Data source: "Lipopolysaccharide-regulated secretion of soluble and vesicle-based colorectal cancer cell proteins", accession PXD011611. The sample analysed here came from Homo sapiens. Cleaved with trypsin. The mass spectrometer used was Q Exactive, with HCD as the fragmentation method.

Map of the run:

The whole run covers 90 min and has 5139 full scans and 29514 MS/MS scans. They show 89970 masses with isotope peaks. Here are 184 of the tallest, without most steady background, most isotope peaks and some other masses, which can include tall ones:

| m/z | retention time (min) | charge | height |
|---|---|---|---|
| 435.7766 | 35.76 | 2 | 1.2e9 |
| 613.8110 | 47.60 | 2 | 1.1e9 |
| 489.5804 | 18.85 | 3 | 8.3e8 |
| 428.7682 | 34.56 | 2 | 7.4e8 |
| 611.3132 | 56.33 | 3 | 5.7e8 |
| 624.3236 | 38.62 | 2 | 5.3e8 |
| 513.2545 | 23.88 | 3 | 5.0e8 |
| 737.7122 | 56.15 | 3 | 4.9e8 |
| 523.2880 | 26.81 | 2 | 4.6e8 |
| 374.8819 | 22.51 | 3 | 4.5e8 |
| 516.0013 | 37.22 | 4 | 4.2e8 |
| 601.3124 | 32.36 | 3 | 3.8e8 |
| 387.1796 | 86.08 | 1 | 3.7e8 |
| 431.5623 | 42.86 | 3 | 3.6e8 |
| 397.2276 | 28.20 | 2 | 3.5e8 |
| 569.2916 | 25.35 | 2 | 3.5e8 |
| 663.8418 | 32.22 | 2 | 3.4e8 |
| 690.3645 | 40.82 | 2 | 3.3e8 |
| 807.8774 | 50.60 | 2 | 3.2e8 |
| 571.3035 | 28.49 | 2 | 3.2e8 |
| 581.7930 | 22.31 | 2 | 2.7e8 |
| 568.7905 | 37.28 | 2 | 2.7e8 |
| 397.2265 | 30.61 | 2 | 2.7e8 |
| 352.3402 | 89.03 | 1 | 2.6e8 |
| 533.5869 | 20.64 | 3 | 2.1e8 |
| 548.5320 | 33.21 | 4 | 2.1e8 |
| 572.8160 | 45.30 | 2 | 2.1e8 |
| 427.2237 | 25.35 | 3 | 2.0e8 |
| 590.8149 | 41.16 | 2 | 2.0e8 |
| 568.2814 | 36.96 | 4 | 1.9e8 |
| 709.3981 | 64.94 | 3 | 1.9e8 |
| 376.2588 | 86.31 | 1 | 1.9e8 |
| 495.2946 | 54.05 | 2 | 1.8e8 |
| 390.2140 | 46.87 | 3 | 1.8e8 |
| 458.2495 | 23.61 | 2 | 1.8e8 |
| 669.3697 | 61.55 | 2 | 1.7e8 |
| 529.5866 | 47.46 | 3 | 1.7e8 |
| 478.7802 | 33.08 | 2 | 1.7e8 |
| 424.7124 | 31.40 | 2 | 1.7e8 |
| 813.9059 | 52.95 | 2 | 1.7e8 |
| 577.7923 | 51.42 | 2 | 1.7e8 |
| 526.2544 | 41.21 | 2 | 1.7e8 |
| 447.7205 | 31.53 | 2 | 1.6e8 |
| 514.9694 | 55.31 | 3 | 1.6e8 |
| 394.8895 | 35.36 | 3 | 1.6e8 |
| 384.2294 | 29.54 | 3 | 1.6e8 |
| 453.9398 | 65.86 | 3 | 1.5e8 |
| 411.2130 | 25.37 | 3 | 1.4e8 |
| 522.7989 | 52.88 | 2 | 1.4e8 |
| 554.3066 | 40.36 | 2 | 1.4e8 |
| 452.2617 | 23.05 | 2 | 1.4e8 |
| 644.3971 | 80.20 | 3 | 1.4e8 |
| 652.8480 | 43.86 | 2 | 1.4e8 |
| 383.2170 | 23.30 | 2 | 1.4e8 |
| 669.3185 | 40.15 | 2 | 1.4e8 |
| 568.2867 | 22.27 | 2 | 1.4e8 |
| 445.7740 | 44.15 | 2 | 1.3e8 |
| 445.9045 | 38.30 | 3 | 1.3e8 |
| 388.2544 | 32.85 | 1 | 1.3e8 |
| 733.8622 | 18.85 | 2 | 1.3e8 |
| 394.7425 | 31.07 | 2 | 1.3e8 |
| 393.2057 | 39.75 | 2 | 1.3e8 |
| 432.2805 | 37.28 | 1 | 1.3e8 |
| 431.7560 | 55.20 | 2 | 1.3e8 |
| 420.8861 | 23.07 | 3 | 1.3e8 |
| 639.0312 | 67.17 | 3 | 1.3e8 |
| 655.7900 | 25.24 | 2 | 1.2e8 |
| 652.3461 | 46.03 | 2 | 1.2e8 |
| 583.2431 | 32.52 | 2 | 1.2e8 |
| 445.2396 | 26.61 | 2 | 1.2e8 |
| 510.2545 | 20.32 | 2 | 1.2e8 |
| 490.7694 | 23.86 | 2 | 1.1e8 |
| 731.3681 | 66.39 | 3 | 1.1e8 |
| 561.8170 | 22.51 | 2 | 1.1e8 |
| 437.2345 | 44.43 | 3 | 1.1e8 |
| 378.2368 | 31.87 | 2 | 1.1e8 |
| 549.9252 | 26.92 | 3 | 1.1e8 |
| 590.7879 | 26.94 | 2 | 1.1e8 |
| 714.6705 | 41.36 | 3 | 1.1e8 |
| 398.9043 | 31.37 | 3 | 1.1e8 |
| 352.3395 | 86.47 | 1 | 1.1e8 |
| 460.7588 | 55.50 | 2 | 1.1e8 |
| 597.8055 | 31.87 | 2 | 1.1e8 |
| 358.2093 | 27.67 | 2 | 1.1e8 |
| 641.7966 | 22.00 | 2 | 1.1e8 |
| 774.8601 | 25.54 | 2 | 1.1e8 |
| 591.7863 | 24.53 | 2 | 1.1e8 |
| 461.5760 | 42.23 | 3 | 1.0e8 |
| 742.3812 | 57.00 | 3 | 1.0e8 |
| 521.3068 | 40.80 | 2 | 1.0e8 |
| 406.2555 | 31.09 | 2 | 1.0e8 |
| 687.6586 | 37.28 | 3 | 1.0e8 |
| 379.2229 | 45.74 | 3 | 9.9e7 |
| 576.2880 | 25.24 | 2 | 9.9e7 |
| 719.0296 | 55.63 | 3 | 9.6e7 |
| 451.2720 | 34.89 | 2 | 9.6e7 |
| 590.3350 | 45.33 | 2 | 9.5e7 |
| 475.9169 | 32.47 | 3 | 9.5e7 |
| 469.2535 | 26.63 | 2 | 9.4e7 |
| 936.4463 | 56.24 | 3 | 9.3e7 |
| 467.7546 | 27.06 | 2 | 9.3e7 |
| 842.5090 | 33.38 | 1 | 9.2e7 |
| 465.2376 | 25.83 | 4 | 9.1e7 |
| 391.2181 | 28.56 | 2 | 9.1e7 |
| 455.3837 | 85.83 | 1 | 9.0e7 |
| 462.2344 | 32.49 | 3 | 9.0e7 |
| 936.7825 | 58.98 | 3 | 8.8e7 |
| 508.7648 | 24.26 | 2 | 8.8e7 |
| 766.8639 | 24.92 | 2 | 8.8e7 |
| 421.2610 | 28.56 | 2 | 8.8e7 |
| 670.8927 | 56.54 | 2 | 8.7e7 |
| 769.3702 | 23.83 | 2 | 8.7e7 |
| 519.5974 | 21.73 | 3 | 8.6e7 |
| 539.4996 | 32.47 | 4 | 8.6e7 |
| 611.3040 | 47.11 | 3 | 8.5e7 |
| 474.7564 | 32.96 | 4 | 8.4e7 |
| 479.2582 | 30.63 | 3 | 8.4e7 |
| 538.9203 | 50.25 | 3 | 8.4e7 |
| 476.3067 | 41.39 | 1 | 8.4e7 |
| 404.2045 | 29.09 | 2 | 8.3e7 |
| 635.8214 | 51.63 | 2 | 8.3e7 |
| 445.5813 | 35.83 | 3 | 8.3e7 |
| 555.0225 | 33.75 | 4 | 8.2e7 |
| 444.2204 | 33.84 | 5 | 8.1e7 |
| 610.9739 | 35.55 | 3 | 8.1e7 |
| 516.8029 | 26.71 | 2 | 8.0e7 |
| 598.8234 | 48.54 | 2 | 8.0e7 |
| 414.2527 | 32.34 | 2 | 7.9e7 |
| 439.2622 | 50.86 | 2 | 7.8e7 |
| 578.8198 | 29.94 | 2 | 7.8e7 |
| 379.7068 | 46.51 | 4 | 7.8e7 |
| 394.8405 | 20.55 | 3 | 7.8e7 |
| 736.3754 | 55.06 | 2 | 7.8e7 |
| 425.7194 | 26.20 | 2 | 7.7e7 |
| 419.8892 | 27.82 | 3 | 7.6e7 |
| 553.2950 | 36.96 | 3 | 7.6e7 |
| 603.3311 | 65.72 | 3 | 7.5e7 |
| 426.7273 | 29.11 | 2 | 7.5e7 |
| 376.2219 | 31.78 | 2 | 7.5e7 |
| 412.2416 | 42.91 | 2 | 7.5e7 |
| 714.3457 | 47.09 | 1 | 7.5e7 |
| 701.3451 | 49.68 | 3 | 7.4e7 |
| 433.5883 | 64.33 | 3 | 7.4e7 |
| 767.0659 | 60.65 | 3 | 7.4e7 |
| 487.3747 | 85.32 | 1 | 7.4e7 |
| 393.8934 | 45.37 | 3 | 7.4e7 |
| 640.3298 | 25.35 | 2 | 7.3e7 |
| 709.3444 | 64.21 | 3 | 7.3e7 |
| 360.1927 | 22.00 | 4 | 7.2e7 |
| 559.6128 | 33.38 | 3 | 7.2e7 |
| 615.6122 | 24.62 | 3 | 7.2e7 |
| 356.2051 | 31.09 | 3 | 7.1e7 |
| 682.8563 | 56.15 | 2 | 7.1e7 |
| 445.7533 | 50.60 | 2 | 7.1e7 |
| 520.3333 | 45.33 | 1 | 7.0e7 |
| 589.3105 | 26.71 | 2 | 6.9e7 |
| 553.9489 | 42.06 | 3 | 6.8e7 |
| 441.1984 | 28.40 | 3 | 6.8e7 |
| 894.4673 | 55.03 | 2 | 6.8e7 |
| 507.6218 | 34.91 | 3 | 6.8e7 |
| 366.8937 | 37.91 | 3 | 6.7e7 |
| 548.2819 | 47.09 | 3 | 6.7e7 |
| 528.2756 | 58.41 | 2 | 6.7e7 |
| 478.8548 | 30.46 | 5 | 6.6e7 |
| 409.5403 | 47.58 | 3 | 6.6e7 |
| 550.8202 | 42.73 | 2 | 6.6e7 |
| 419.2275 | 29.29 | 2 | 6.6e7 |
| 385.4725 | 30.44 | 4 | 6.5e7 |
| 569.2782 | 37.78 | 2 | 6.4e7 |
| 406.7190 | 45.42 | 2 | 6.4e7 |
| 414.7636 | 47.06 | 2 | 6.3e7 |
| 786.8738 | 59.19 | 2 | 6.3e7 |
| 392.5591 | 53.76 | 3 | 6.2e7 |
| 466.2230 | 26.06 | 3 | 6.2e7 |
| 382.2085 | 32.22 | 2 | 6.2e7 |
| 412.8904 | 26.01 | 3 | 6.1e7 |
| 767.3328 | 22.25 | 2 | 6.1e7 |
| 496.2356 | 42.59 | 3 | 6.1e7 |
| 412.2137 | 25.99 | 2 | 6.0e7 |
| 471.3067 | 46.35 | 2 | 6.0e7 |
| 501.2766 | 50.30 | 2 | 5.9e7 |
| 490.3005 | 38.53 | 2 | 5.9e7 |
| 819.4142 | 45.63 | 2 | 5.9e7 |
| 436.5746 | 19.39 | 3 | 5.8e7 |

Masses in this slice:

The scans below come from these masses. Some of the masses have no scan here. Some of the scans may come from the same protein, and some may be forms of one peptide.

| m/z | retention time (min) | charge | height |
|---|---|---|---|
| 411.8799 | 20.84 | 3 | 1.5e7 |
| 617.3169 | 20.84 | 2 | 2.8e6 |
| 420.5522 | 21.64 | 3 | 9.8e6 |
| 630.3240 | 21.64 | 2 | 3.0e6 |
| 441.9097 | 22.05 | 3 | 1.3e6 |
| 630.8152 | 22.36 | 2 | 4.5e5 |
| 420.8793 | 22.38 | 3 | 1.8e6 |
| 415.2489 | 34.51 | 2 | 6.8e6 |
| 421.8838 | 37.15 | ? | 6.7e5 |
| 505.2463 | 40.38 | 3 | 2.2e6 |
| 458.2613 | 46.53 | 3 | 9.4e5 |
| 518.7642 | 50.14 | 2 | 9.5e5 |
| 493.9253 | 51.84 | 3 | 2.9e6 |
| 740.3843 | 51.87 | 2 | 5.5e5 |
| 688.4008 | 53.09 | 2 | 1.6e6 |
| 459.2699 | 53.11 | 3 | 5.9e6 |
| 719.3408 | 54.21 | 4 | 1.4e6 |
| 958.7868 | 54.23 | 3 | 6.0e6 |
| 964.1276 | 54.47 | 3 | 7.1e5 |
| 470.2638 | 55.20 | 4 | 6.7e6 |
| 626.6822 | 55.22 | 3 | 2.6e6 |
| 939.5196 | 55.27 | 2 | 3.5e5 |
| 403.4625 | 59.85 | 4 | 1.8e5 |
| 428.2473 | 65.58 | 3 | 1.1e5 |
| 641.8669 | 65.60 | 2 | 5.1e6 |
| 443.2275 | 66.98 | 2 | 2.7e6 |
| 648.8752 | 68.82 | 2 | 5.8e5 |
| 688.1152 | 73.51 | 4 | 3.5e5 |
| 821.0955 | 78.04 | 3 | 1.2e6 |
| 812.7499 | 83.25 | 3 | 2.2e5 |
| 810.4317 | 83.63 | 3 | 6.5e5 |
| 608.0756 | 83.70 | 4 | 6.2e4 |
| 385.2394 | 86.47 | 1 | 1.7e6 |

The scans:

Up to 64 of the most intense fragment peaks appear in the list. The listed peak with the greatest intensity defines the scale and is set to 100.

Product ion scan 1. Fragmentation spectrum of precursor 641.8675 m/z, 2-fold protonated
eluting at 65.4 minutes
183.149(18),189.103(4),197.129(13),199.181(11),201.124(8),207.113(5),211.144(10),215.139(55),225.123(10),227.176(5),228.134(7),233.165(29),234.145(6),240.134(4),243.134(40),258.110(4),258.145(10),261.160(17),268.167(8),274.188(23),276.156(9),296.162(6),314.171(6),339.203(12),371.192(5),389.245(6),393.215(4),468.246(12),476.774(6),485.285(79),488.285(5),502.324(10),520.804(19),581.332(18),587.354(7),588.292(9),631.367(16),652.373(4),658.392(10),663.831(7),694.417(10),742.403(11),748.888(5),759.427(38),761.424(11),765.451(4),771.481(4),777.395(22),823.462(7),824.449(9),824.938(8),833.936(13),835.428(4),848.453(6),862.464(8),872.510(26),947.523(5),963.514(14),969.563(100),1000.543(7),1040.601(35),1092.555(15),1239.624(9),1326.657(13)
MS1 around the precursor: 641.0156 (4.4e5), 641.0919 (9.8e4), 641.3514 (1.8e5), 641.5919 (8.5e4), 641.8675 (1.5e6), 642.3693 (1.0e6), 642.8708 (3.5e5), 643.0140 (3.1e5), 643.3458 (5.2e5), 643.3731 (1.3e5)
Peptide: ELAPLQELIEK (99%)
Fragment ions: y2 +EK at 276.156, y4 +LI at 502.324, y5 +E at 631.367, y6 +Q at 759.427, y7 +L at 872.510, y8 +P at 969.563, y8++ at 485.285, y9 +A at 1040.601, y9++ at 520.804, b2 +EL at 243.134, b3 +A at 314.171, b6 +PLQ at 652.373, y2-H2O at 258.145, y6-NH3 at 742.403, y8-NH3++ at 476.774, b2-H2O at 225.123, b3-H2O at 296.162, b4-H2O at 393.215, a2 at 215.139, internal PL-CO at 183.149, internal LI-CO at 199.181, internal PL at 211.144, internal LI at 227.176, internal QE at 258.110, internal PLQ at 339.203, internal LQE at 371.192, internal PLQE at 468.246, internal PLQEL at 581.332, internal PLQELI at 694.417
Probable co-eluting peptide: TGISDVFAKNDLAVVDVR [z=3] - y2 at 274.188, y4 at 488.285, y5 at 587.354, y6 at 658.392, y9 at 1000.543

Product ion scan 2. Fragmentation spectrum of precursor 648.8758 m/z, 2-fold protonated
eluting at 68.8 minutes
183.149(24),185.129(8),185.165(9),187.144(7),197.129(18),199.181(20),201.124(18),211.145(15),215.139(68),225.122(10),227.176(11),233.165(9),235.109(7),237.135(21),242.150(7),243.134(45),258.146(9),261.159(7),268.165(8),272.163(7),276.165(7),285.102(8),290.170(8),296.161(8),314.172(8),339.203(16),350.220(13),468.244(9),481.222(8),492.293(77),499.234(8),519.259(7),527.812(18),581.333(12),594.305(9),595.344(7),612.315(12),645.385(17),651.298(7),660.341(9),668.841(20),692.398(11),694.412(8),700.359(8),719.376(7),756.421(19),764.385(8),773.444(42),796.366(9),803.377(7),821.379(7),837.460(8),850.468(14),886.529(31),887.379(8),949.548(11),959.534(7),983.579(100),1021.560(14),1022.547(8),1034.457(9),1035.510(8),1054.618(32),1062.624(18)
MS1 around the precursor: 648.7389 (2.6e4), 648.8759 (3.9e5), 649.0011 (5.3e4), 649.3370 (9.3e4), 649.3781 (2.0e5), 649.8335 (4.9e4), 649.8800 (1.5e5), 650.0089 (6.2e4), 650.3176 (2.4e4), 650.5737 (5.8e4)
Compared with scan 1, the neutral mass is about 14.02 Da heavier. The peaks in common include that scan's b2 and b3. Shifted by that mass: that scan's y2 to 290.170, y5 to 645.385, y6 to 773.444, y7 to 886.529, y8 to 983.579.
Peptide: ELAPLQELIE[Methyl]K (85%)
Fragment ions: y2 +E[Methyl]K at 290.170, y5 +ELI at 645.385, y6 +Q at 773.444, y7 +L at 886.529, y8 +P at 983.579, y8++ at 492.293, y9 +A at 1054.618, y9++ at 527.812, b2 +EL at 243.134, b3 +A at 314.172, y2-H2O at 272.163, y6-NH3 at 756.421, b2-H2O at 225.122, b3-H2O at 296.161, b7-NH3 at 764.385, a2 at 215.139, internal PL-CO at 183.149, internal LA at 185.129, internal LI-CO at 199.181, internal PL at 211.145, internal LI at 227.176, internal LQ at 242.150, internal PLQ at 339.203, internal PLQE at 468.244, internal PLQEL at 581.333, internal PLQELI at 694.412

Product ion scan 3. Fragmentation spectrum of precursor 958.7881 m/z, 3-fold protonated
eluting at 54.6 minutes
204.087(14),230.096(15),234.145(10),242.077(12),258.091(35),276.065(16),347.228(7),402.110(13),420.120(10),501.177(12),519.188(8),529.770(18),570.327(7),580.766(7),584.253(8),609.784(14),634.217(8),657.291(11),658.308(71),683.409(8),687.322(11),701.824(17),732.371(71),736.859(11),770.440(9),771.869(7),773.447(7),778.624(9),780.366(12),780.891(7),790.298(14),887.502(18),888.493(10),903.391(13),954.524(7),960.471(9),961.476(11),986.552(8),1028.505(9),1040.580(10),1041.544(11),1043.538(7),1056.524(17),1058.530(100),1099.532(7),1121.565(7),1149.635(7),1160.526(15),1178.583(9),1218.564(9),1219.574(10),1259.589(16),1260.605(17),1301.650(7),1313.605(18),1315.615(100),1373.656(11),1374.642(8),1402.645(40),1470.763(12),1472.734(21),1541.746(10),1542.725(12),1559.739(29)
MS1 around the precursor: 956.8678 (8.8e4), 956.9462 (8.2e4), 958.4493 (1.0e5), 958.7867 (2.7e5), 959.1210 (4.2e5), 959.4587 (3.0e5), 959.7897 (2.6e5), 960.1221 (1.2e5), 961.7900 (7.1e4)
Peptide: DC[Carbamidomethyl]GSVDGVIKEVNVSPC[Carbamidomethyl]PTQPC[Carbamidomethyl]QLSK (99%)
Fragment ions: y2 +SK at 234.145, y3 +L at 347.228, y6 +PC[Carbamidomethyl]Q at 732.371, y8 +TQ at 961.476, y9 +P at 1058.530, y9++ at 529.770, y10 +C[Carbamidomethyl] at 1218.564, y10++ at 609.784, y11 +P at 1315.615, y11++ at 658.308, y12 +S at 1402.645, y12++ at 701.824, y21++ at 1178.583, b2 +DC[Carbamidomethyl] at 276.065, b4 +GS at 420.120, b5 +V at 519.188, b6 +D at 634.217, b8 +GV at 790.298, b9 +I at 903.391, b11 +KE at 1160.526, b11++ at 580.766, b12 +V at 1259.589, b13 +N at 1373.656, b13++ at 687.322, b14++ +V at 736.859, b15 +S at 1559.739, b15++ at 780.366, b4-H2O at 402.110, b5-H2O at 501.177, b15-H2O at 1541.746, b15-NH3 at 1542.725, b15-NH3++ at 771.869, internal PC[Carbamidomethyl]-CO at 230.096, internal PC[Carbamidomethyl] at 258.091, internal PC[Carbamidomethyl]PTQ at 584.253, y10 13C at 1219.574

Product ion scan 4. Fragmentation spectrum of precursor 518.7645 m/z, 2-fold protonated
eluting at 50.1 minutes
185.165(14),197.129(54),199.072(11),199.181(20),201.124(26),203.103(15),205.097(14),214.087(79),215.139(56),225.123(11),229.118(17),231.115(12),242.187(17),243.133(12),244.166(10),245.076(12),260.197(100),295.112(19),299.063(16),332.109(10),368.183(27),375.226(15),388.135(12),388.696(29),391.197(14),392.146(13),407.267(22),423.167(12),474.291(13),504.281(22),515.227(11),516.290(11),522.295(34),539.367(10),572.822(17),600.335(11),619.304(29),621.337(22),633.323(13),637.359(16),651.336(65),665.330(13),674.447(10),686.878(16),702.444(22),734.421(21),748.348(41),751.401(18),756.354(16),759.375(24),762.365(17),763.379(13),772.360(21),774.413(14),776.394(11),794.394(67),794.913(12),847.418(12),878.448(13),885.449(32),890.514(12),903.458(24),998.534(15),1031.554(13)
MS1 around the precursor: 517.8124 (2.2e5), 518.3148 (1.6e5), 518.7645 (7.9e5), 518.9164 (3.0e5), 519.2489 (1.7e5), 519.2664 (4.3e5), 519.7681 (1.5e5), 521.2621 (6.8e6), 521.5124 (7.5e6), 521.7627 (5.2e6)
Peptide: ELE[Methyl]EDFIK (90%)
Fragment ions: y2 +IK at 260.197, y3 +F at 407.267, y4 +D at 522.295, y5 +E at 651.336, y6 +E[Methyl] at 794.394, b2 +EL at 243.133, b4 +E[Methyl]E at 515.227, y2-H2O at 242.187, y4-H2O at 504.281, y5-H2O at 633.323, y6-H2O at 776.394, y6-H2O++ at 388.696, b2-H2O at 225.123, b3-H2O at 368.183, a2 at 215.139, internal E[Methyl]ED at 388.135, internal EDF at 392.146

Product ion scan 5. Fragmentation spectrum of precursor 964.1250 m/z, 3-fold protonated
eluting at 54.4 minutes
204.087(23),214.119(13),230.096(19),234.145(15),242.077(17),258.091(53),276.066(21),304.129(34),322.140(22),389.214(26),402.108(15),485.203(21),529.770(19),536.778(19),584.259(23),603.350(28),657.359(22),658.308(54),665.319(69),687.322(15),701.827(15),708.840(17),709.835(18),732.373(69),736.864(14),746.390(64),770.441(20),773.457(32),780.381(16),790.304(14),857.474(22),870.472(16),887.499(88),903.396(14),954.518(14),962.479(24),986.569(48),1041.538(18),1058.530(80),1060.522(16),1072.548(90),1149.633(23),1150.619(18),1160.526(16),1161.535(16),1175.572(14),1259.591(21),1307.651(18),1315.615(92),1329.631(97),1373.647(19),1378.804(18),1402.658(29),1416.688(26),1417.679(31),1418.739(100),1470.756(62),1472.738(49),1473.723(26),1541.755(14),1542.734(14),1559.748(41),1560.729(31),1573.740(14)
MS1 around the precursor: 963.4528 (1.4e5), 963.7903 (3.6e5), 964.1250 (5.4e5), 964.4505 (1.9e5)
Peptide: unknown

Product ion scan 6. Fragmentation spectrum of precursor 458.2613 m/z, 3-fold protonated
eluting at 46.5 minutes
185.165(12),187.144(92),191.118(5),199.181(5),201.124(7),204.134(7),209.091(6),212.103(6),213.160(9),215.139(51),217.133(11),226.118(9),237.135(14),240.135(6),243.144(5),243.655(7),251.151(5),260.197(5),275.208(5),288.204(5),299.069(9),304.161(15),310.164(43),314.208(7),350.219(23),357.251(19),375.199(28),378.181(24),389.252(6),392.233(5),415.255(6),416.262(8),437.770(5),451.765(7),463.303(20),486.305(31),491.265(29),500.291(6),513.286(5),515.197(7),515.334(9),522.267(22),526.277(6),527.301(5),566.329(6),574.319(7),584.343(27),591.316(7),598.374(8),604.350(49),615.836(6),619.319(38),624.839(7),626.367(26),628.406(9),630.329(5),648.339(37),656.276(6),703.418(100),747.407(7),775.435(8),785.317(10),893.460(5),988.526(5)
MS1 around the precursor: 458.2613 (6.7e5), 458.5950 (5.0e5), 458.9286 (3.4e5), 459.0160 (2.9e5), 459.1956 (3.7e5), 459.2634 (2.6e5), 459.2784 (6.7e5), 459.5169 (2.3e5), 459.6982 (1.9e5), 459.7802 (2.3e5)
Peptide: VHILYVGSM[Oxidation]PLK (99%)
Fragment ions: y2 +LK at 260.197, y3 +P at 357.251, y5 +SM[Oxidation] at 591.316, y6 +G at 648.339, y7 +V at 747.407, b2 +VH at 237.135, b3 +I at 350.219, b4 +L at 463.303, b5 +Y at 626.367, y6-CH4SO at 584.343, y6-H2O at 630.329, a5 at 598.374

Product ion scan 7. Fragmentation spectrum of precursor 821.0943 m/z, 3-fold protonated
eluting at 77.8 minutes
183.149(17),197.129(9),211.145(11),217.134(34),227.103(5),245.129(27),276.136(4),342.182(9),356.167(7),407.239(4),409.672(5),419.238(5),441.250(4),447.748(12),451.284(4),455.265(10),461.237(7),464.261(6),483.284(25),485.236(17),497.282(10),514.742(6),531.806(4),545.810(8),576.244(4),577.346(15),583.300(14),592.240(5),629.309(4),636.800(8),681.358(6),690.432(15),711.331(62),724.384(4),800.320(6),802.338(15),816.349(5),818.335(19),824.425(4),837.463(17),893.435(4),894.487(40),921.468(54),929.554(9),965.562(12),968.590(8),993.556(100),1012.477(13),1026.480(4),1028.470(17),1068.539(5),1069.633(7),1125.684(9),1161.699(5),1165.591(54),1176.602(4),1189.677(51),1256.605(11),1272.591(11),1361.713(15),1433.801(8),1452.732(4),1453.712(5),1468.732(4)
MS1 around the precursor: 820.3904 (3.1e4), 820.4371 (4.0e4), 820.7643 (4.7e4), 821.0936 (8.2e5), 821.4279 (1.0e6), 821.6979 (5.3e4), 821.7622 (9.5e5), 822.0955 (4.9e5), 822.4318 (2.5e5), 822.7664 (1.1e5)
Peptide: AVVHGILM[Oxidation]GVPVPFPIPEP[Oxidation]DGC[Carbamidomethyl]K (40%) or AVVHGILM[Oxidation]GVPVPFPIP[Oxidation]EPDGC[Carbamidomethyl]K (30%)
The site of the modification is ambiguous.
Fragment ions, assuming the first: y5 at 592.240, y7 +PE at 818.335, y7++ at 409.672, y9 +PI at 1028.470, y9++ at 514.742, y11 +PF at 1272.591, y11++ at 636.800, b4 at 407.239, b5 +G at 464.261, b6 +I at 577.346, b7 +L at 690.432, b8 +M[Oxidation] at 837.463, b8++ at 419.238, b9 +G at 894.487, b9++ at 447.748, b10 +V at 993.556, b10++ at 497.282, b11++ +P at 545.810, b12 +V at 1189.677, b14 +PF at 1433.801, y7-H2O at 800.320, b10-CH4SO at 929.554, b12-CH4SO at 1125.684, a10 at 965.562, internal PI-CO at 183.149, internal VP at 197.129, internal PI at 211.145, internal PF-CO at 217.134, internal PE at 227.103, internal PF at 245.129, internal PFP at 342.182, internal PVPF at 441.250, internal PFPI at 455.265, internal PFPIPE at 681.358

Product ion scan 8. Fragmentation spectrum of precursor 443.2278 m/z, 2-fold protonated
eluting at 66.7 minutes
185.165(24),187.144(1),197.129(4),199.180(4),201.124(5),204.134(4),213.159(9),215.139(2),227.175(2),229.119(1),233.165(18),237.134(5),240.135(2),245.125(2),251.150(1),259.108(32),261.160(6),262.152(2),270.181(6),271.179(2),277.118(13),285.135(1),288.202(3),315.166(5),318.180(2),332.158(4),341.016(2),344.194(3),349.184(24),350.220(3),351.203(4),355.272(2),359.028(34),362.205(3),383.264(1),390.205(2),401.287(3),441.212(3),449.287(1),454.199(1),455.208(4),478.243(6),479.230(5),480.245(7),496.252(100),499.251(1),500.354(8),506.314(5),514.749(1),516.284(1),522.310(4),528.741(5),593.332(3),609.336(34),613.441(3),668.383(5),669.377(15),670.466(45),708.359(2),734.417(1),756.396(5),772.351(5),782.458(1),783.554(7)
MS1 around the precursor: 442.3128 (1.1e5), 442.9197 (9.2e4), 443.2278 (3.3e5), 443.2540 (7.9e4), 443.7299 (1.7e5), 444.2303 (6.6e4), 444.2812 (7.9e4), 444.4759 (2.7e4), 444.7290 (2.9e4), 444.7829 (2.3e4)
Peptide: [Acetyl]-SFLFSSR (99%)
Fragment ions: y2 +SR at 262.152, y3 +S at 349.184, y4 +F at 496.252, y5 +L at 609.336, b2 +[Acetyl]-SF at 277.118, b3 +L at 390.205, y2-NH3 at 245.125, y3-NH3 at 332.158, y4-H2O at 478.243, y4-NH3 at 479.230, b2-H2O at 259.108, a3 at 362.205, internal FL-CO at 233.165, internal FL at 261.160

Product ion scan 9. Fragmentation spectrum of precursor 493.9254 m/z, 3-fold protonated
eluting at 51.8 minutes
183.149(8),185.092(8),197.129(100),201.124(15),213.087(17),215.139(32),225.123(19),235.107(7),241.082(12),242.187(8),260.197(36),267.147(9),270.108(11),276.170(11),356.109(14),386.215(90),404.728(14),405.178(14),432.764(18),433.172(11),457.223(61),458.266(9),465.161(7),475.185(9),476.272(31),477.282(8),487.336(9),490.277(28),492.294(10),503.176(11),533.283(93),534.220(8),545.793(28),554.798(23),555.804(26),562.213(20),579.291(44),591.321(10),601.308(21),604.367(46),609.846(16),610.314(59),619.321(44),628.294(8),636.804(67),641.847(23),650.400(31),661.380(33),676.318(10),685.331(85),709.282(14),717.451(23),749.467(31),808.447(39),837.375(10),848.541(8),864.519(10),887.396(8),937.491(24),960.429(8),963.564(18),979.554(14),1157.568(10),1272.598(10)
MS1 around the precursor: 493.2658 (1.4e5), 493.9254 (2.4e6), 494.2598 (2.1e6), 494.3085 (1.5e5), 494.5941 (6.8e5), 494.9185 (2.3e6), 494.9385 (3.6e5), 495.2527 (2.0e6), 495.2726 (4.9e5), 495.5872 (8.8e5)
Peptide: ELEEDFIKSELK (99%)
Fragment ions: y2 +LK at 260.197, y4 +SE at 476.272, y5 +K at 604.367, y6 +I at 717.451, y7 +F at 864.519, y7++ at 432.764, y8 +D at 979.554, y8++ at 490.277, y9++ +E at 554.798, y10++ +E at 619.321, y2-H2O at 242.187, y4-H2O at 458.266, y9-H2O++ at 545.793, y10-H2O++ at 610.314, b2-H2O at 225.123, a2 at 215.139
Probable co-eluting peptide: LPDGYEFKFPNR [z=3] - y3 at 386.215, y4 at 533.283, y5 at 661.380, y6 at 808.447, y7 at 937.491, y9 at 1157.568, y10 at 1272.598

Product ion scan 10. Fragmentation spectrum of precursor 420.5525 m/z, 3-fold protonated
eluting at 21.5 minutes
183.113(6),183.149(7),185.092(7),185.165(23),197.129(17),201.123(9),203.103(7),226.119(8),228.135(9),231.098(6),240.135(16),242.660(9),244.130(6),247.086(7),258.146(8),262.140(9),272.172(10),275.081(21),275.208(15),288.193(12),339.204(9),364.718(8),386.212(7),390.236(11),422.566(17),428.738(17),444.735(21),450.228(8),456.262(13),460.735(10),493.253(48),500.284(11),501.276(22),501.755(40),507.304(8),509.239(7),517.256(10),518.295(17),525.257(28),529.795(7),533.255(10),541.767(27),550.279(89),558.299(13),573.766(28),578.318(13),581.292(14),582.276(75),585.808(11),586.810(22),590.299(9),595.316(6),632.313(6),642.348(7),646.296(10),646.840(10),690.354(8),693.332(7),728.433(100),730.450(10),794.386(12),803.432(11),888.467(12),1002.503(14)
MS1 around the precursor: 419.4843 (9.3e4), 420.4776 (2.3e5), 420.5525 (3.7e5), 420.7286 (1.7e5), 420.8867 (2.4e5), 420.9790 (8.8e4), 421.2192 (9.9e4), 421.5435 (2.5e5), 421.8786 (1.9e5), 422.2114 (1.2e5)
Peptide: SGINC[Carbamidomethyl]PIQKDK (99%)
Fragment ions: y2 +DK at 262.140, y3 +K at 390.236, y4 +Q at 518.295, y6 +PI at 728.433, y6++ at 364.718, y7 +C[Carbamidomethyl] at 888.467, y7++ at 444.735, y8 +N at 1002.503, y8++ at 501.755, y9++ +I at 558.299, y10++ +G at 586.810, b3 +SGI at 258.146, y2-H2O at 244.130, y4-H2O at 500.284, b3-H2O at 240.135, internal PIQ at 339.204

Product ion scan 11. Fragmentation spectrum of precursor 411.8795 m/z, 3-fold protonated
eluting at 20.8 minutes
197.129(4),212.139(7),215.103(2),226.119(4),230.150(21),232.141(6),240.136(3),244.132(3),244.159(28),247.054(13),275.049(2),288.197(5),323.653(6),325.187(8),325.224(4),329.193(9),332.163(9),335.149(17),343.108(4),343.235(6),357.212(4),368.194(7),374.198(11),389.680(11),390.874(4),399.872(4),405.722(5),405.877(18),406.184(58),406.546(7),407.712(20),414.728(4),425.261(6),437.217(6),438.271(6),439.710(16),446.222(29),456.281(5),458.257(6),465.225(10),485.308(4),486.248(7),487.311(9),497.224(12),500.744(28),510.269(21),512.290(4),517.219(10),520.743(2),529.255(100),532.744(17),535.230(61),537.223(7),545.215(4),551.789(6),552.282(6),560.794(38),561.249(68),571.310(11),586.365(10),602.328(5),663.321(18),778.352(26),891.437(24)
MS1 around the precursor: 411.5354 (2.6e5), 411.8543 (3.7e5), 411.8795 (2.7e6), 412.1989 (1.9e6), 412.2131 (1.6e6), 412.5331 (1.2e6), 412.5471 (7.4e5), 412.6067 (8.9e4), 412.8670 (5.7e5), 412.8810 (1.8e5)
Peptide: [Acetyl]-ATKIDKEAC[Carbamidomethyl]R (99%)
Fragment ions: y2 +C[Carbamidomethyl]R at 335.149, y3 +A at 406.184, y4 +E at 535.230, y5 +K at 663.321, y5++ at 332.163, y6 +D at 778.352, y6++ at 389.680, y7 +I at 891.437, y7++ at 446.222, y8++ +K at 510.269, y9++ +T at 560.794, y9+++ at 374.198, b2 +[Acetyl]-AT at 215.103, b4 +KI at 456.281, b5 +D at 571.310, b7++ +KE at 414.728, y4-H2O at 517.219, y5-NH3++ at 323.653, y7-H2O++ at 437.217, y9-H2O++ at 551.789, y9-NH3++ at 552.282, b3-H2O at 325.187, b4-H2O at 438.271, b7-H2O++ at 405.722, p-H2O+++ at 405.877, internal TK-H2O at 212.139, internal TK at 230.150, internal TKI-H2O at 325.224, internal TKI at 343.235, internal KID at 357.212, internal KIDK at 485.308

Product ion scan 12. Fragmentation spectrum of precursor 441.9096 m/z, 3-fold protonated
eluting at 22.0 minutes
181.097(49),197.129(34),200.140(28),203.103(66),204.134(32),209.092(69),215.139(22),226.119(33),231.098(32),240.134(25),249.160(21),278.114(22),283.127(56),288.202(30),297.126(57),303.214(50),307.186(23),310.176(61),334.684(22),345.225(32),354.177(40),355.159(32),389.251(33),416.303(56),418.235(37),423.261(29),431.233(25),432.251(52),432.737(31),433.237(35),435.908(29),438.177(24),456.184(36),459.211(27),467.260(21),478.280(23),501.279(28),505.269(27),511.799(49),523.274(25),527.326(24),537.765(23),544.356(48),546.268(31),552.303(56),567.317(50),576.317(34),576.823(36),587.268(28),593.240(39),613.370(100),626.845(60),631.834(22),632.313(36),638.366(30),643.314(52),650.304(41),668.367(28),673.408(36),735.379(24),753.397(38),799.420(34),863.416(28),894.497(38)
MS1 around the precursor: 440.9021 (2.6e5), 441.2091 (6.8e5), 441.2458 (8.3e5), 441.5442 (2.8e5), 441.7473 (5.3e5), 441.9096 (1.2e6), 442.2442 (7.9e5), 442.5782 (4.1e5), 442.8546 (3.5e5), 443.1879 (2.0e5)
Peptide: ATEKDKVEIYK (99%)
Fragment ions: y2 +YK at 310.176, y3 +I at 423.261, y4 +E at 552.303, y7 +DKV at 894.497, y8++ +K at 511.799, y9++ +E at 576.317, y10++ +T at 626.845, y10+++ at 418.235, y9-H2O++ at 567.317, p-H2O+++ at 435.908, y9++ 13C at 576.823

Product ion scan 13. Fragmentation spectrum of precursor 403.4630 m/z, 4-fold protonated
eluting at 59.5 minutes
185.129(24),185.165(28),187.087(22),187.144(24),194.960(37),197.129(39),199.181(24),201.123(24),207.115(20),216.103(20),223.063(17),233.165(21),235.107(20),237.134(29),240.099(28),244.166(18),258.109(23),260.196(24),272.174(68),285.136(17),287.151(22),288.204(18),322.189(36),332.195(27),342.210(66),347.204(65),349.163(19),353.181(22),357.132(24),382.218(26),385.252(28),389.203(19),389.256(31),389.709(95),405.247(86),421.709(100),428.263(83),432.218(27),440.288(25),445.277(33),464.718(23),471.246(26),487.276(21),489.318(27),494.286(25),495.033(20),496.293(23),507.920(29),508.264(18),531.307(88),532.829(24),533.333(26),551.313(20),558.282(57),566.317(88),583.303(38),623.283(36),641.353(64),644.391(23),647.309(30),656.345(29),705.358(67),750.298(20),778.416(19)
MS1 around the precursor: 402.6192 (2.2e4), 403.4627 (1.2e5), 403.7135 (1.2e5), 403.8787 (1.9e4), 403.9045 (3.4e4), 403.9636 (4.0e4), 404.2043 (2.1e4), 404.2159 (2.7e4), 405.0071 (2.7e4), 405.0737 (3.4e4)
Peptide: LWEQLVHFHVM[Oxidation]R (65%)
Fragment ions: y4 at 558.282, y5 +F at 705.358, y5++ at 353.181, y6++ +H at 421.709, y7++ +V at 471.246, y10++ +EQL at 656.345, y4-CH4SO at 494.286, y5-CH4SO at 641.353, y6-CH4SO at 778.416, y6-CH4SO++ at 389.709, y9-NH3++ at 583.303, a2 at 272.174

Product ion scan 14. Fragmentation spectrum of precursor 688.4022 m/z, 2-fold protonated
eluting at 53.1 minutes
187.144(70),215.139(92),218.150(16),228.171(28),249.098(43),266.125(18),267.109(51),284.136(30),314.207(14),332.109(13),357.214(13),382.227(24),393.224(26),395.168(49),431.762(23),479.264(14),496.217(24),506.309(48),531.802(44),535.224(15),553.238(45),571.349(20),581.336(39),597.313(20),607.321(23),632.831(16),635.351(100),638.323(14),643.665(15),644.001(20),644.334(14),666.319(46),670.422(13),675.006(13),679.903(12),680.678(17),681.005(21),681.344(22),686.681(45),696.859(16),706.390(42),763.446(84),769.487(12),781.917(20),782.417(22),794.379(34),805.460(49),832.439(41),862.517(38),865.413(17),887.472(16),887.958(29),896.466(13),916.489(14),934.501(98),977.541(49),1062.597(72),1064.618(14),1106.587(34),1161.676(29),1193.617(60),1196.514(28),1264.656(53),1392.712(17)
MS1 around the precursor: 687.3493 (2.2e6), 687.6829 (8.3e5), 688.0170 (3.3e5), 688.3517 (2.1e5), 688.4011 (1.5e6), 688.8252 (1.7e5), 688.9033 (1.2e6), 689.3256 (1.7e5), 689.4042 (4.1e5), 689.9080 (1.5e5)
Peptide: TLVKEVVQNFAK (99%)
Fragment ions: y2 +AK at 218.150, y4 +NF at 479.264, y5 +Q at 607.321, y6 +V at 706.390, y7 +V at 805.460, y8 +E at 934.501, y9 +K at 1062.597, y9++ at 531.802, y10 +V at 1161.676, y10++ at 581.336, b2 +TL at 215.139, b3 +V at 314.207, b5 +KE at 571.349, b6 +V at 670.422, b7 +V at 769.487, y8-H2O at 916.489, a2 at 187.144, internal VKE at 357.214

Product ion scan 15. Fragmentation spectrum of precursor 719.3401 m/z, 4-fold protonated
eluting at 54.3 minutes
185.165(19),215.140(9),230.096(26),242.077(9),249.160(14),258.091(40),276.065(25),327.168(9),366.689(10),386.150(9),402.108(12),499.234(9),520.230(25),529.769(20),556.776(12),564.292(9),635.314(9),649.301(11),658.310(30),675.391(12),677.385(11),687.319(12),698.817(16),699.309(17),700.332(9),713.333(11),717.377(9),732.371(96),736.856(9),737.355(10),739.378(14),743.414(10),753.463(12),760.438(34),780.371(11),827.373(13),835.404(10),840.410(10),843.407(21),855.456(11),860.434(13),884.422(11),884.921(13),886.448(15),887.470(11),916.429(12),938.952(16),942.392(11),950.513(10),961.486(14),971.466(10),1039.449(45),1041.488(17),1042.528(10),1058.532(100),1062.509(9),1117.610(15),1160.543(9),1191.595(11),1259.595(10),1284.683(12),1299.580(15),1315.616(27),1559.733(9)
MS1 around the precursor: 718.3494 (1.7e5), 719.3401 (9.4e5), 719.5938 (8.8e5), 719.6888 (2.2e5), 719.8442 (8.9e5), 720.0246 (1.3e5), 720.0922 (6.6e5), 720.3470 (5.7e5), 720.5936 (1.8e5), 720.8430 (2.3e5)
The same neutral mass as scan 3, at another charge and at about the same time. Shared peaks include scan 3's b15, b15++, y6, y8, y9, y9++, y11 and y11++.
Peptide: DC[Carbamidomethyl]GSVDGVIKEVNVSPC[Carbamidomethyl]PTQPC[Carbamidomethyl]QLSK (90%)
Fragment ions: y5 at 635.314, y6 +P at 732.371, y6++ at 366.689, y7 +Q at 860.434, y8 +T at 961.486, y9 +P at 1058.532, y9++ at 529.769, y11 +PC[Carbamidomethyl] at 1315.616, y11++ at 658.310, b2 +DC[Carbamidomethyl] at 276.065, b12 at 1259.595, b13++ +N at 687.319, b14++ +V at 736.856, b15 +S at 1559.733, b15++ at 780.371, y7-NH3 at 843.407, y11-H2O++ at 649.301, b4-H2O at 402.108, internal PC[Carbamidomethyl]-CO at 230.096, internal PC[Carbamidomethyl] at 258.091, internal PTQ at 327.168, internal QPC[Carbamidomethyl] at 386.150, internal PC[Carbamidomethyl]QL at 499.234, b14++ 13C at 737.355
Probable co-eluting peptide: KYQLNLPPYPDTEC[Carbamidomethyl]VYR [z=3] - b6 at 760.438, y6 at 827.373, y8 at 1039.449, b9 at 1117.610

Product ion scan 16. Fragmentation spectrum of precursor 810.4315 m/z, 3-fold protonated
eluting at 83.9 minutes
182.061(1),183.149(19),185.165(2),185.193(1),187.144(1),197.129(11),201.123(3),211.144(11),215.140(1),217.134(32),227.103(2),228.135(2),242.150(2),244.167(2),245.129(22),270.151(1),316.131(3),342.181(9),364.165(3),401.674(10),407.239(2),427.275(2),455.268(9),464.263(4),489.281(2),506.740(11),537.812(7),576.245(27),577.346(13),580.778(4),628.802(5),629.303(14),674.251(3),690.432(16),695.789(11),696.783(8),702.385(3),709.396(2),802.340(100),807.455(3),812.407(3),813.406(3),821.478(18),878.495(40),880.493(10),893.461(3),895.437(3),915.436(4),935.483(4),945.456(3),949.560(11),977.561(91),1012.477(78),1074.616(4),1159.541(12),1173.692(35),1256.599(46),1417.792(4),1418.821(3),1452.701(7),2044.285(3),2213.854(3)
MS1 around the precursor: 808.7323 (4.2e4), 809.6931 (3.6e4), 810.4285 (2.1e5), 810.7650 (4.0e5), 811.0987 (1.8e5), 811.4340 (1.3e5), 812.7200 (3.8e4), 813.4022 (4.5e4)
Peptide: AVVHGILMGVPVPFPIPEPDGC[Carbamidomethyl]K (99%)
Fragment ions: y3 +GC[Carbamidomethyl]K at 364.165, y5 +PD at 576.245, y7 +PE at 802.340, y7++ at 401.674, y8 +I at 915.436, y9 +P at 1012.477, y9++ at 506.740, y10 +F at 1159.541, y11 +P at 1256.599, y11++ at 628.802, y13 +PV at 1452.701, b4 at 407.239, b5 +G at 464.263, b6 +I at 577.346, b7 +L at 690.432, b8 +M at 821.478, b9 +G at 878.495, b10 +V at 977.561, b10++ at 489.281, b11 +P at 1074.616, b11++ at 537.812, b12 +V at 1173.692, b14 +PF at 1417.792, b14++ at 709.396, a10 at 949.560, internal PI-CO at 183.149, internal VP at 197.129, internal PI at 211.144, internal PF-CO at 217.134, internal PE at 227.103, internal PF at 245.129, internal PFP at 342.181, internal PFPI at 455.268

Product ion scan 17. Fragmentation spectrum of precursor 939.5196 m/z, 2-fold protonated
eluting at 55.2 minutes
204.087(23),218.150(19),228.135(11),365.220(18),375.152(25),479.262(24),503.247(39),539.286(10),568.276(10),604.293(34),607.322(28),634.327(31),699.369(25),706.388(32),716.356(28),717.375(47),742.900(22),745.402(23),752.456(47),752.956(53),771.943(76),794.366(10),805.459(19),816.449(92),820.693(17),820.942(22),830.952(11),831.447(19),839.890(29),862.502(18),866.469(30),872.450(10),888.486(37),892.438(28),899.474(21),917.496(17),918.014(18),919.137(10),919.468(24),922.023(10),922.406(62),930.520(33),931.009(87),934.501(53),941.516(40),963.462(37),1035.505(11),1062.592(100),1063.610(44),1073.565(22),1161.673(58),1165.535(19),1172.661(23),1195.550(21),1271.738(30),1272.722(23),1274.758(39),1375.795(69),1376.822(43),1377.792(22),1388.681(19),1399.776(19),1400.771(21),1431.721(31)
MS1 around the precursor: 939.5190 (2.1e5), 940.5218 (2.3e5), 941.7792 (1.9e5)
Relative to scan 14, this peptide measures about 502.23 Da heavier. Recurring here: scan 14's y2, y4, y5, y6, y7, y8, y9 and y10. Moved by the same mass: that scan's b2 to 717.375 (b7 here), b3 to 816.449 (b8 here), b6 to 1172.661 (b11 here), b7 to 1271.738 (b12 here).
Peptide: TGTDKTLVKEVVQNFAK (99%)
Fragment ions: y2 +AK at 218.150, y3 +F at 365.220, y4 +N at 479.262, y5 +Q at 607.322, y6 +V at 706.388, y7 +V at 805.459, y8 +E at 934.501, y9 +K at 1062.592, y10 +V at 1161.673, y11 +L at 1274.758, y12 +T at 1375.795, y13++ +K at 752.456, b4 at 375.152, b5 +K at 503.247, b6 +T at 604.293, b7 +L at 717.375, b8 +V at 816.449, b11 +KEV at 1172.661, b12 +V at 1271.738, b13 +Q at 1399.776, b15++ +NF at 830.952, b16++ +A at 866.469, b7-H2O at 699.369, p-H2O++ at 930.520, p-NH3++ at 931.009, internal VQ at 228.135, y13++ 13C at 752.956, b15++ 13C at 831.447, b13 13C at 1400.771

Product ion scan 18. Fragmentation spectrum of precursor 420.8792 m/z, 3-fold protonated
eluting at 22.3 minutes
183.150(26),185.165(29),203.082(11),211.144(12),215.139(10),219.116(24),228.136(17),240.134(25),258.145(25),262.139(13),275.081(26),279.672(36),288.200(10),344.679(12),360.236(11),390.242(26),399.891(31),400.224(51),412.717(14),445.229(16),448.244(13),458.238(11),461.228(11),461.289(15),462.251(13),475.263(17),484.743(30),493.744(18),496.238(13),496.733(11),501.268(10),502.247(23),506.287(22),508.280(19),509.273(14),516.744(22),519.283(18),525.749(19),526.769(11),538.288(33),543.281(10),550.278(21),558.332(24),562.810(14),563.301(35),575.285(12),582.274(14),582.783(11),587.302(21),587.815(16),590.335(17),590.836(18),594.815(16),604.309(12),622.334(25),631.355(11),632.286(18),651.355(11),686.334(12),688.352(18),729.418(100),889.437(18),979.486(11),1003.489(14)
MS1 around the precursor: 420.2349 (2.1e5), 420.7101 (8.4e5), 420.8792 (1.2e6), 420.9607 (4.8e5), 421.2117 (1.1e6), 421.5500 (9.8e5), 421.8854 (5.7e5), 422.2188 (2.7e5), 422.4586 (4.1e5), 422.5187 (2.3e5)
Compared with scan 10, this peptide measures about 0.98 Da heavier. Shared peaks include that scan's b3, y2 and y3. Moved by the same mass, divided by the ion's charge: scan 10's y4 to 519.283, y6 to 729.418, y7 to 889.437, y7++ to 445.229, y8 to 1003.489.
Peptide: SGINC[Carbamidomethyl]PIQ[Deamidated]KDK (99%)
Fragment ions: y2 +DK at 262.139, y3 +K at 390.242, y4 +Q[Deamidated] at 519.283, y6 +PI at 729.418, y7 +C[Carbamidomethyl] at 889.437, y7++ at 445.229, y8 +N at 1003.489, y8++ at 502.247, y10++ +GI at 587.302, b3 +SGI at 258.145, y4-H2O at 501.268, y9-NH3++ at 550.278, b3-H2O at 240.134

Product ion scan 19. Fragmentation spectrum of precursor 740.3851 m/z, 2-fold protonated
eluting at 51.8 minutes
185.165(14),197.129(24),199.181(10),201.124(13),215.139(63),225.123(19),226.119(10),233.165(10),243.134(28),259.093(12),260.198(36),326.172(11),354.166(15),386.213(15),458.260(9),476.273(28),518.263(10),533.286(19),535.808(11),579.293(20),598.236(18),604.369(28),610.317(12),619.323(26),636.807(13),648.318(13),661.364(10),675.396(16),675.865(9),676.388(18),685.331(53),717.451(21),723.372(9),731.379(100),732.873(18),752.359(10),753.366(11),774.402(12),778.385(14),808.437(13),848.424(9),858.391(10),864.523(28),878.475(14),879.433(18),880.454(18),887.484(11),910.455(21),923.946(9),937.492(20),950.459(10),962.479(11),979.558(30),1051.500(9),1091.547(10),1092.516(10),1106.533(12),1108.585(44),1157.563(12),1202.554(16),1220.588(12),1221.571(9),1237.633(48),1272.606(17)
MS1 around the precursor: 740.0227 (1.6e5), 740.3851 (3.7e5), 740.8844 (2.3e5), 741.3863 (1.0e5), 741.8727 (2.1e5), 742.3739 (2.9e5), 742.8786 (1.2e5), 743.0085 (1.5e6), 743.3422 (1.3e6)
Same neutral mass as scan 9, in a different charge state and at about the same time. Shared peaks include that scan's y2, y4, y5, y6, y7, y8 and y10++.
Peptide: ELEEDFIKSELK (99%)
Fragment ions: y2 +LK at 260.198, y4 +SE at 476.273, y5 +K at 604.369, y6 +I at 717.451, y7 +F at 864.523, y8 +D at 979.558, y9 +E at 1108.585, y10 +E at 1237.633, y10++ at 619.323, y11++ +L at 675.865, b2 +EL at 243.134, b10 at 1220.588, y4-H2O at 458.260, y10-H2O++ at 610.317, b2-H2O at 225.123, b3-H2O at 354.166, b5-H2O at 598.236, b7-H2O at 858.391, b10-H2O at 1202.554, a2 at 215.139, p-H2O++ at 731.379, internal EE at 259.093

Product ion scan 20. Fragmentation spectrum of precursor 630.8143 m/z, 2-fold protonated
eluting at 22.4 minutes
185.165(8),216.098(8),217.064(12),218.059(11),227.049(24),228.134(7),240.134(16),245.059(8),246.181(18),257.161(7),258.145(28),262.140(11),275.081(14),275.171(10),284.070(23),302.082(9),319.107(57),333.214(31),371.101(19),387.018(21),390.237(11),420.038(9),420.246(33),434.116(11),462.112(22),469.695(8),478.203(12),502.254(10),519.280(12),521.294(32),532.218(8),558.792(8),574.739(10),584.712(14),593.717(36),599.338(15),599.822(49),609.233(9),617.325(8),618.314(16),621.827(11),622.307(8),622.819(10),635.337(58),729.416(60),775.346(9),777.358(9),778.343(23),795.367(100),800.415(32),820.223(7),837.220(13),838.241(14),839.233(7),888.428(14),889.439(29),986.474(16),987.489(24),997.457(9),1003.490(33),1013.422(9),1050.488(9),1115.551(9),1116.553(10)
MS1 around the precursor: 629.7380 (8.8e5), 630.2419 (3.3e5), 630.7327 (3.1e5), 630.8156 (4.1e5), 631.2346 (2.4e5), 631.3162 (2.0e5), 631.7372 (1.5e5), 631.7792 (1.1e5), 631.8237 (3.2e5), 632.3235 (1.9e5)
The same neutral mass as scan 18, in a different charge state and at about the same time. The peaks in common include that scan's b3, y2, y3, y4, y6, y7, y8 and y8++.
Peptide: SGINC[Carbamidomethyl]PIQ[Deamidated]KDK (99%)
Fragment ions: y2 +DK at 262.140, y3 +K at 390.237, y4 +Q[Deamidated] at 519.280, y6 +PI at 729.416, y7 +C[Carbamidomethyl] at 889.439, y8 +N at 1003.490, y8++ at 502.254, y9++ +I at 558.792, b3 +SGI at 258.145, b5 +NC[Carbamidomethyl] at 532.218, y8-NH3 at 986.474, b3-H2O at 240.134, p-NH3++ at 622.307

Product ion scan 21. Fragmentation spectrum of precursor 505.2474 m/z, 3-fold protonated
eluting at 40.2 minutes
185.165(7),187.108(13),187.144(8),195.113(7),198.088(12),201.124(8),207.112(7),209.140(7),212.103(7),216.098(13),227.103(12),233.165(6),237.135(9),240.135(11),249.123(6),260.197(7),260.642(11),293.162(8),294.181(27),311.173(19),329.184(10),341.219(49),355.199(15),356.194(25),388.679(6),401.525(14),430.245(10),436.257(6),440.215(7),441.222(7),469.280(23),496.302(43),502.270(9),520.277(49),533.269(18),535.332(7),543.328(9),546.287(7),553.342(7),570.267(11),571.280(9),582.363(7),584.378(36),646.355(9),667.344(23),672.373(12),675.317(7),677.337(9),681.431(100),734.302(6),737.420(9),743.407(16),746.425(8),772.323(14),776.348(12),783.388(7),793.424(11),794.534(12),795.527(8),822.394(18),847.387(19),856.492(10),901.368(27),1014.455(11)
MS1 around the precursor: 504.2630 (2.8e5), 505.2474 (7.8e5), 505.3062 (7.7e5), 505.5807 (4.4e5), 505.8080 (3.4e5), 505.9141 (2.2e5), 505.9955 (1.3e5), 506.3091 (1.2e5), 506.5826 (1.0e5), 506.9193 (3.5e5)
Peptide: IKEEM[Oxidation]EAFPEKF (90%)
Fragment ions: y2 +KF at 294.181, y4 +PE at 520.277, y4++ at 260.642, y5 +F at 667.344, y8 +M[Oxidation]EA at 1014.455, b6 at 776.348, b6++ at 388.679, b7 +A at 847.387, y4-H2O at 502.270, b7-CH4SO at 783.388

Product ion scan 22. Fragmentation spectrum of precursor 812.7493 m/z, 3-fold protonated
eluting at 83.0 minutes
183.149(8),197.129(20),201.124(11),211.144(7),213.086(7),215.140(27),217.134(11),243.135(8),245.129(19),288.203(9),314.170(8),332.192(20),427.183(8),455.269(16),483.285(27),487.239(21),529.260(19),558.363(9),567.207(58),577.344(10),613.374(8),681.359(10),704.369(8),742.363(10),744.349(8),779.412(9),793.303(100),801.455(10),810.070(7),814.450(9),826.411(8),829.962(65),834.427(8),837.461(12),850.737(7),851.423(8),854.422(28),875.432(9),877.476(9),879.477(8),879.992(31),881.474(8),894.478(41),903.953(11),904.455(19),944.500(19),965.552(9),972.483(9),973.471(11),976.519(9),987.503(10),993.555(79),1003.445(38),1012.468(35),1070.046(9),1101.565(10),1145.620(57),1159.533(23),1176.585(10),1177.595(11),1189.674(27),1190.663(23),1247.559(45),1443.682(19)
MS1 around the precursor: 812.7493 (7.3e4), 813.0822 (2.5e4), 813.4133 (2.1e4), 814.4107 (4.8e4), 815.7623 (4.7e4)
Peptide: AVVHGILM[Oxidation]GVPVPFPIPEPDGC[Trioxidation]K (35%)
Fragment ions: y5 at 567.207, y7 +PE at 793.303, y9 +PI at 1003.445, y11 +PF at 1247.559, y13 +PV at 1443.682, b6 at 577.344, b8 +LM[Oxidation] at 837.461, b9 +G at 894.478, b10 +V at 993.555, b12 +PV at 1189.674, a10 at 965.552, internal PFPIPE at 681.359

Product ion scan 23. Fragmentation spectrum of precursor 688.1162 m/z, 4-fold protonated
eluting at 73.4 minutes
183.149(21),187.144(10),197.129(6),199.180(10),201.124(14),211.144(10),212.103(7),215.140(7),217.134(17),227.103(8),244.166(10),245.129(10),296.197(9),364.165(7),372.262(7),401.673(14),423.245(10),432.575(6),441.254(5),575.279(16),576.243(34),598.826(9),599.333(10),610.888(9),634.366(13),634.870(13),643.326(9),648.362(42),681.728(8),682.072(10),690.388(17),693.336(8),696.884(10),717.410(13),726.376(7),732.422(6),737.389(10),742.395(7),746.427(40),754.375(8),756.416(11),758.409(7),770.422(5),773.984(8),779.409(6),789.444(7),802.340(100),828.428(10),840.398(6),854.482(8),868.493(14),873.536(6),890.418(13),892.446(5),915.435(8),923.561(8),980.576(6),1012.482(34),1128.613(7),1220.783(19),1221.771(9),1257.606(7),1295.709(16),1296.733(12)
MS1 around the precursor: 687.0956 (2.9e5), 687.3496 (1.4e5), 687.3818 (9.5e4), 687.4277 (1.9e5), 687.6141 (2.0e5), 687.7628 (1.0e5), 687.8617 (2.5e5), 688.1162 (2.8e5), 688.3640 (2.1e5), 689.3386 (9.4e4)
Peptide: SSKAVVHGILM[Oxidation]GVPVPFPIPEPDGC[Carbamidomethyl]K picked at isotope +2 (90%)
Fragment ions: y3 +GC[Carbamidomethyl]K at 364.165, y5 +PD at 576.243, y7 +PE at 802.340, y7++ at 401.673, y8 +I at 915.435, y9 +P at 1012.482, b12++ at 598.826, b13 +V at 1295.709, b13++ at 648.362, b13+++ at 432.575, b14++ +P at 696.884, b15++ +V at 746.427, b17++ +PF at 868.493, b20+++ +PIP at 681.728, internal PI-CO at 183.149, internal VP at 197.129, internal PI at 211.144, internal PF-CO at 217.134, internal PE at 227.103, internal PF at 245.129, internal VPV at 296.197, b12++ 13C at 599.333

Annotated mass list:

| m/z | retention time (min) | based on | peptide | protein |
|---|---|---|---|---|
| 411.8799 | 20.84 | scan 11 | [Acetyl]-ATKIDKEAC[Carbamidomethyl]R | COTL1 |
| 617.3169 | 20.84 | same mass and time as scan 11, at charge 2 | [Acetyl]-ATKIDKEAC[Carbamidomethyl]R | COTL1 |
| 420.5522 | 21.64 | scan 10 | SGINC[Carbamidomethyl]PIQKDK | NPC2 |
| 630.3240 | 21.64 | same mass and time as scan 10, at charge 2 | SGINC[Carbamidomethyl]PIQKDK | NPC2 |
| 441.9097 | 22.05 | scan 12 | ATEKDKVEIYK | EXOSC1 |
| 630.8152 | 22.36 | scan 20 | SGINC[Carbamidomethyl]PIQ[Deamidated]KDK | NPC2 |
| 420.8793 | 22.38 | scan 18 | SGINC[Carbamidomethyl]PIQ[Deamidated]KDK | NPC2 |
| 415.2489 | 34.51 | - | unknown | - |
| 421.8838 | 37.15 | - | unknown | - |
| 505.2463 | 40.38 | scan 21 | IKEEM[Oxidation]EAFPEKF | PSMG4 |
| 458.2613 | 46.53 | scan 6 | VHILYVGSM[Oxidation]PLK | EXOSC1 |
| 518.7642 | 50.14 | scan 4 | ELE[Methyl]EDFIK | COTL1 |
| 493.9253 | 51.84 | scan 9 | ELEEDFIKSELK | COTL1 |
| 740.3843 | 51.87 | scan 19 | ELEEDFIKSELK | COTL1 |
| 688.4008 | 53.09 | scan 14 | TLVKEVVQNFAK | COTL1 |
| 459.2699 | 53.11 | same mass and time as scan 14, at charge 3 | TLVKEVVQNFAK | COTL1 |
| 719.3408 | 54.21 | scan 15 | DC[Carbamidomethyl]GSVDGVIKEVNVSPC[Carbamidomethyl]PTQPC[Carbamidomethyl]QLSK | NPC2 |
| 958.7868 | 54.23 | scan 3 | DC[Carbamidomethyl]GSVDGVIKEVNVSPC[Carbamidomethyl]PTQPC[Carbamidomethyl]QLSK | NPC2 |
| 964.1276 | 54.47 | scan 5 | unknown | - |
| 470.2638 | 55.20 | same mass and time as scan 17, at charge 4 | TGTDKTLVKEVVQNFAK | COTL1 |
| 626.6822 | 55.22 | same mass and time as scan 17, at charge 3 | TGTDKTLVKEVVQNFAK | COTL1 |
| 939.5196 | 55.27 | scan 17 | TGTDKTLVKEVVQNFAK | COTL1 |
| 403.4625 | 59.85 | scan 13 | LWEQLVHFHVM[Oxidation]R (uncertain) | PSMG4, if the peptide is right |
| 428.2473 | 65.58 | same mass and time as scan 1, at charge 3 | ELAPLQELIEK | MOB1A (or a close relative) |
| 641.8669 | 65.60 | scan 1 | ELAPLQELIEK | MOB1A (or a close relative) |
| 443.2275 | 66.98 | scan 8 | [Acetyl]-SFLFSSR | MOB1A |
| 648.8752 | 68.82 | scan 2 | ELAPLQELIE[Methyl]K | MOB1A (or a close relative) |
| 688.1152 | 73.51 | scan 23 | SSKAVVHGILM[Oxidation]GVPVPFPIPEPDGC[Carbamidomethyl]K picked at isotope +2 | NPC2 |
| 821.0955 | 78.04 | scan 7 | AVVHGILM[Oxidation]GVPVPFPIPEP[Oxidation]DGC[Carbamidomethyl]K (only a guess) | NPC2, if the peptide is right |
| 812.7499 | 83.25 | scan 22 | AVVHGILM[Oxidation]GVPVPFPIPEPDGC[Trioxidation]K (only a guess) | NPC2, if the peptide is right |
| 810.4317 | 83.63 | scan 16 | AVVHGILMGVPVPFPIPEPDGC[Carbamidomethyl]K | NPC2 |
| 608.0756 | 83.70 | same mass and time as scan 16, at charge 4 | AVVHGILMGVPVPFPIPEPDGC[Carbamidomethyl]K | NPC2 |
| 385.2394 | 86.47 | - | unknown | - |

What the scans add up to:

- Scans 1, 2 and 8: 2 peptides of MOB kinase activator 1A (MOB1A, Q9H8S9). These scans cover residues 2-8 and 200-210 of its 216 residues. 1 of the peptides could also come from a close relative.
- Scans 3, 10, 15, 16, 18, 20 and 23: 4 peptides of NPC intracellular cholesterol transporter 2 (NPC2, P61916). These scans cover residues 26-51 and 69-105 of its 151 residues. Scans 7 and 22 may belong here too.
- Scans 4, 9, 11, 14, 17 and 19: 5 peptides of Coactosin-like protein (COTL1, Q14019). These scans cover residues 2-11, 94-110 and 119-130 of its 142 residues.
- Scans 6 and 12: 2 peptides of Exosome complex component CSL4 (EXOSC1, Q9Y3B2). These scans cover residues 85-96 and 110-120 of its 195 residues.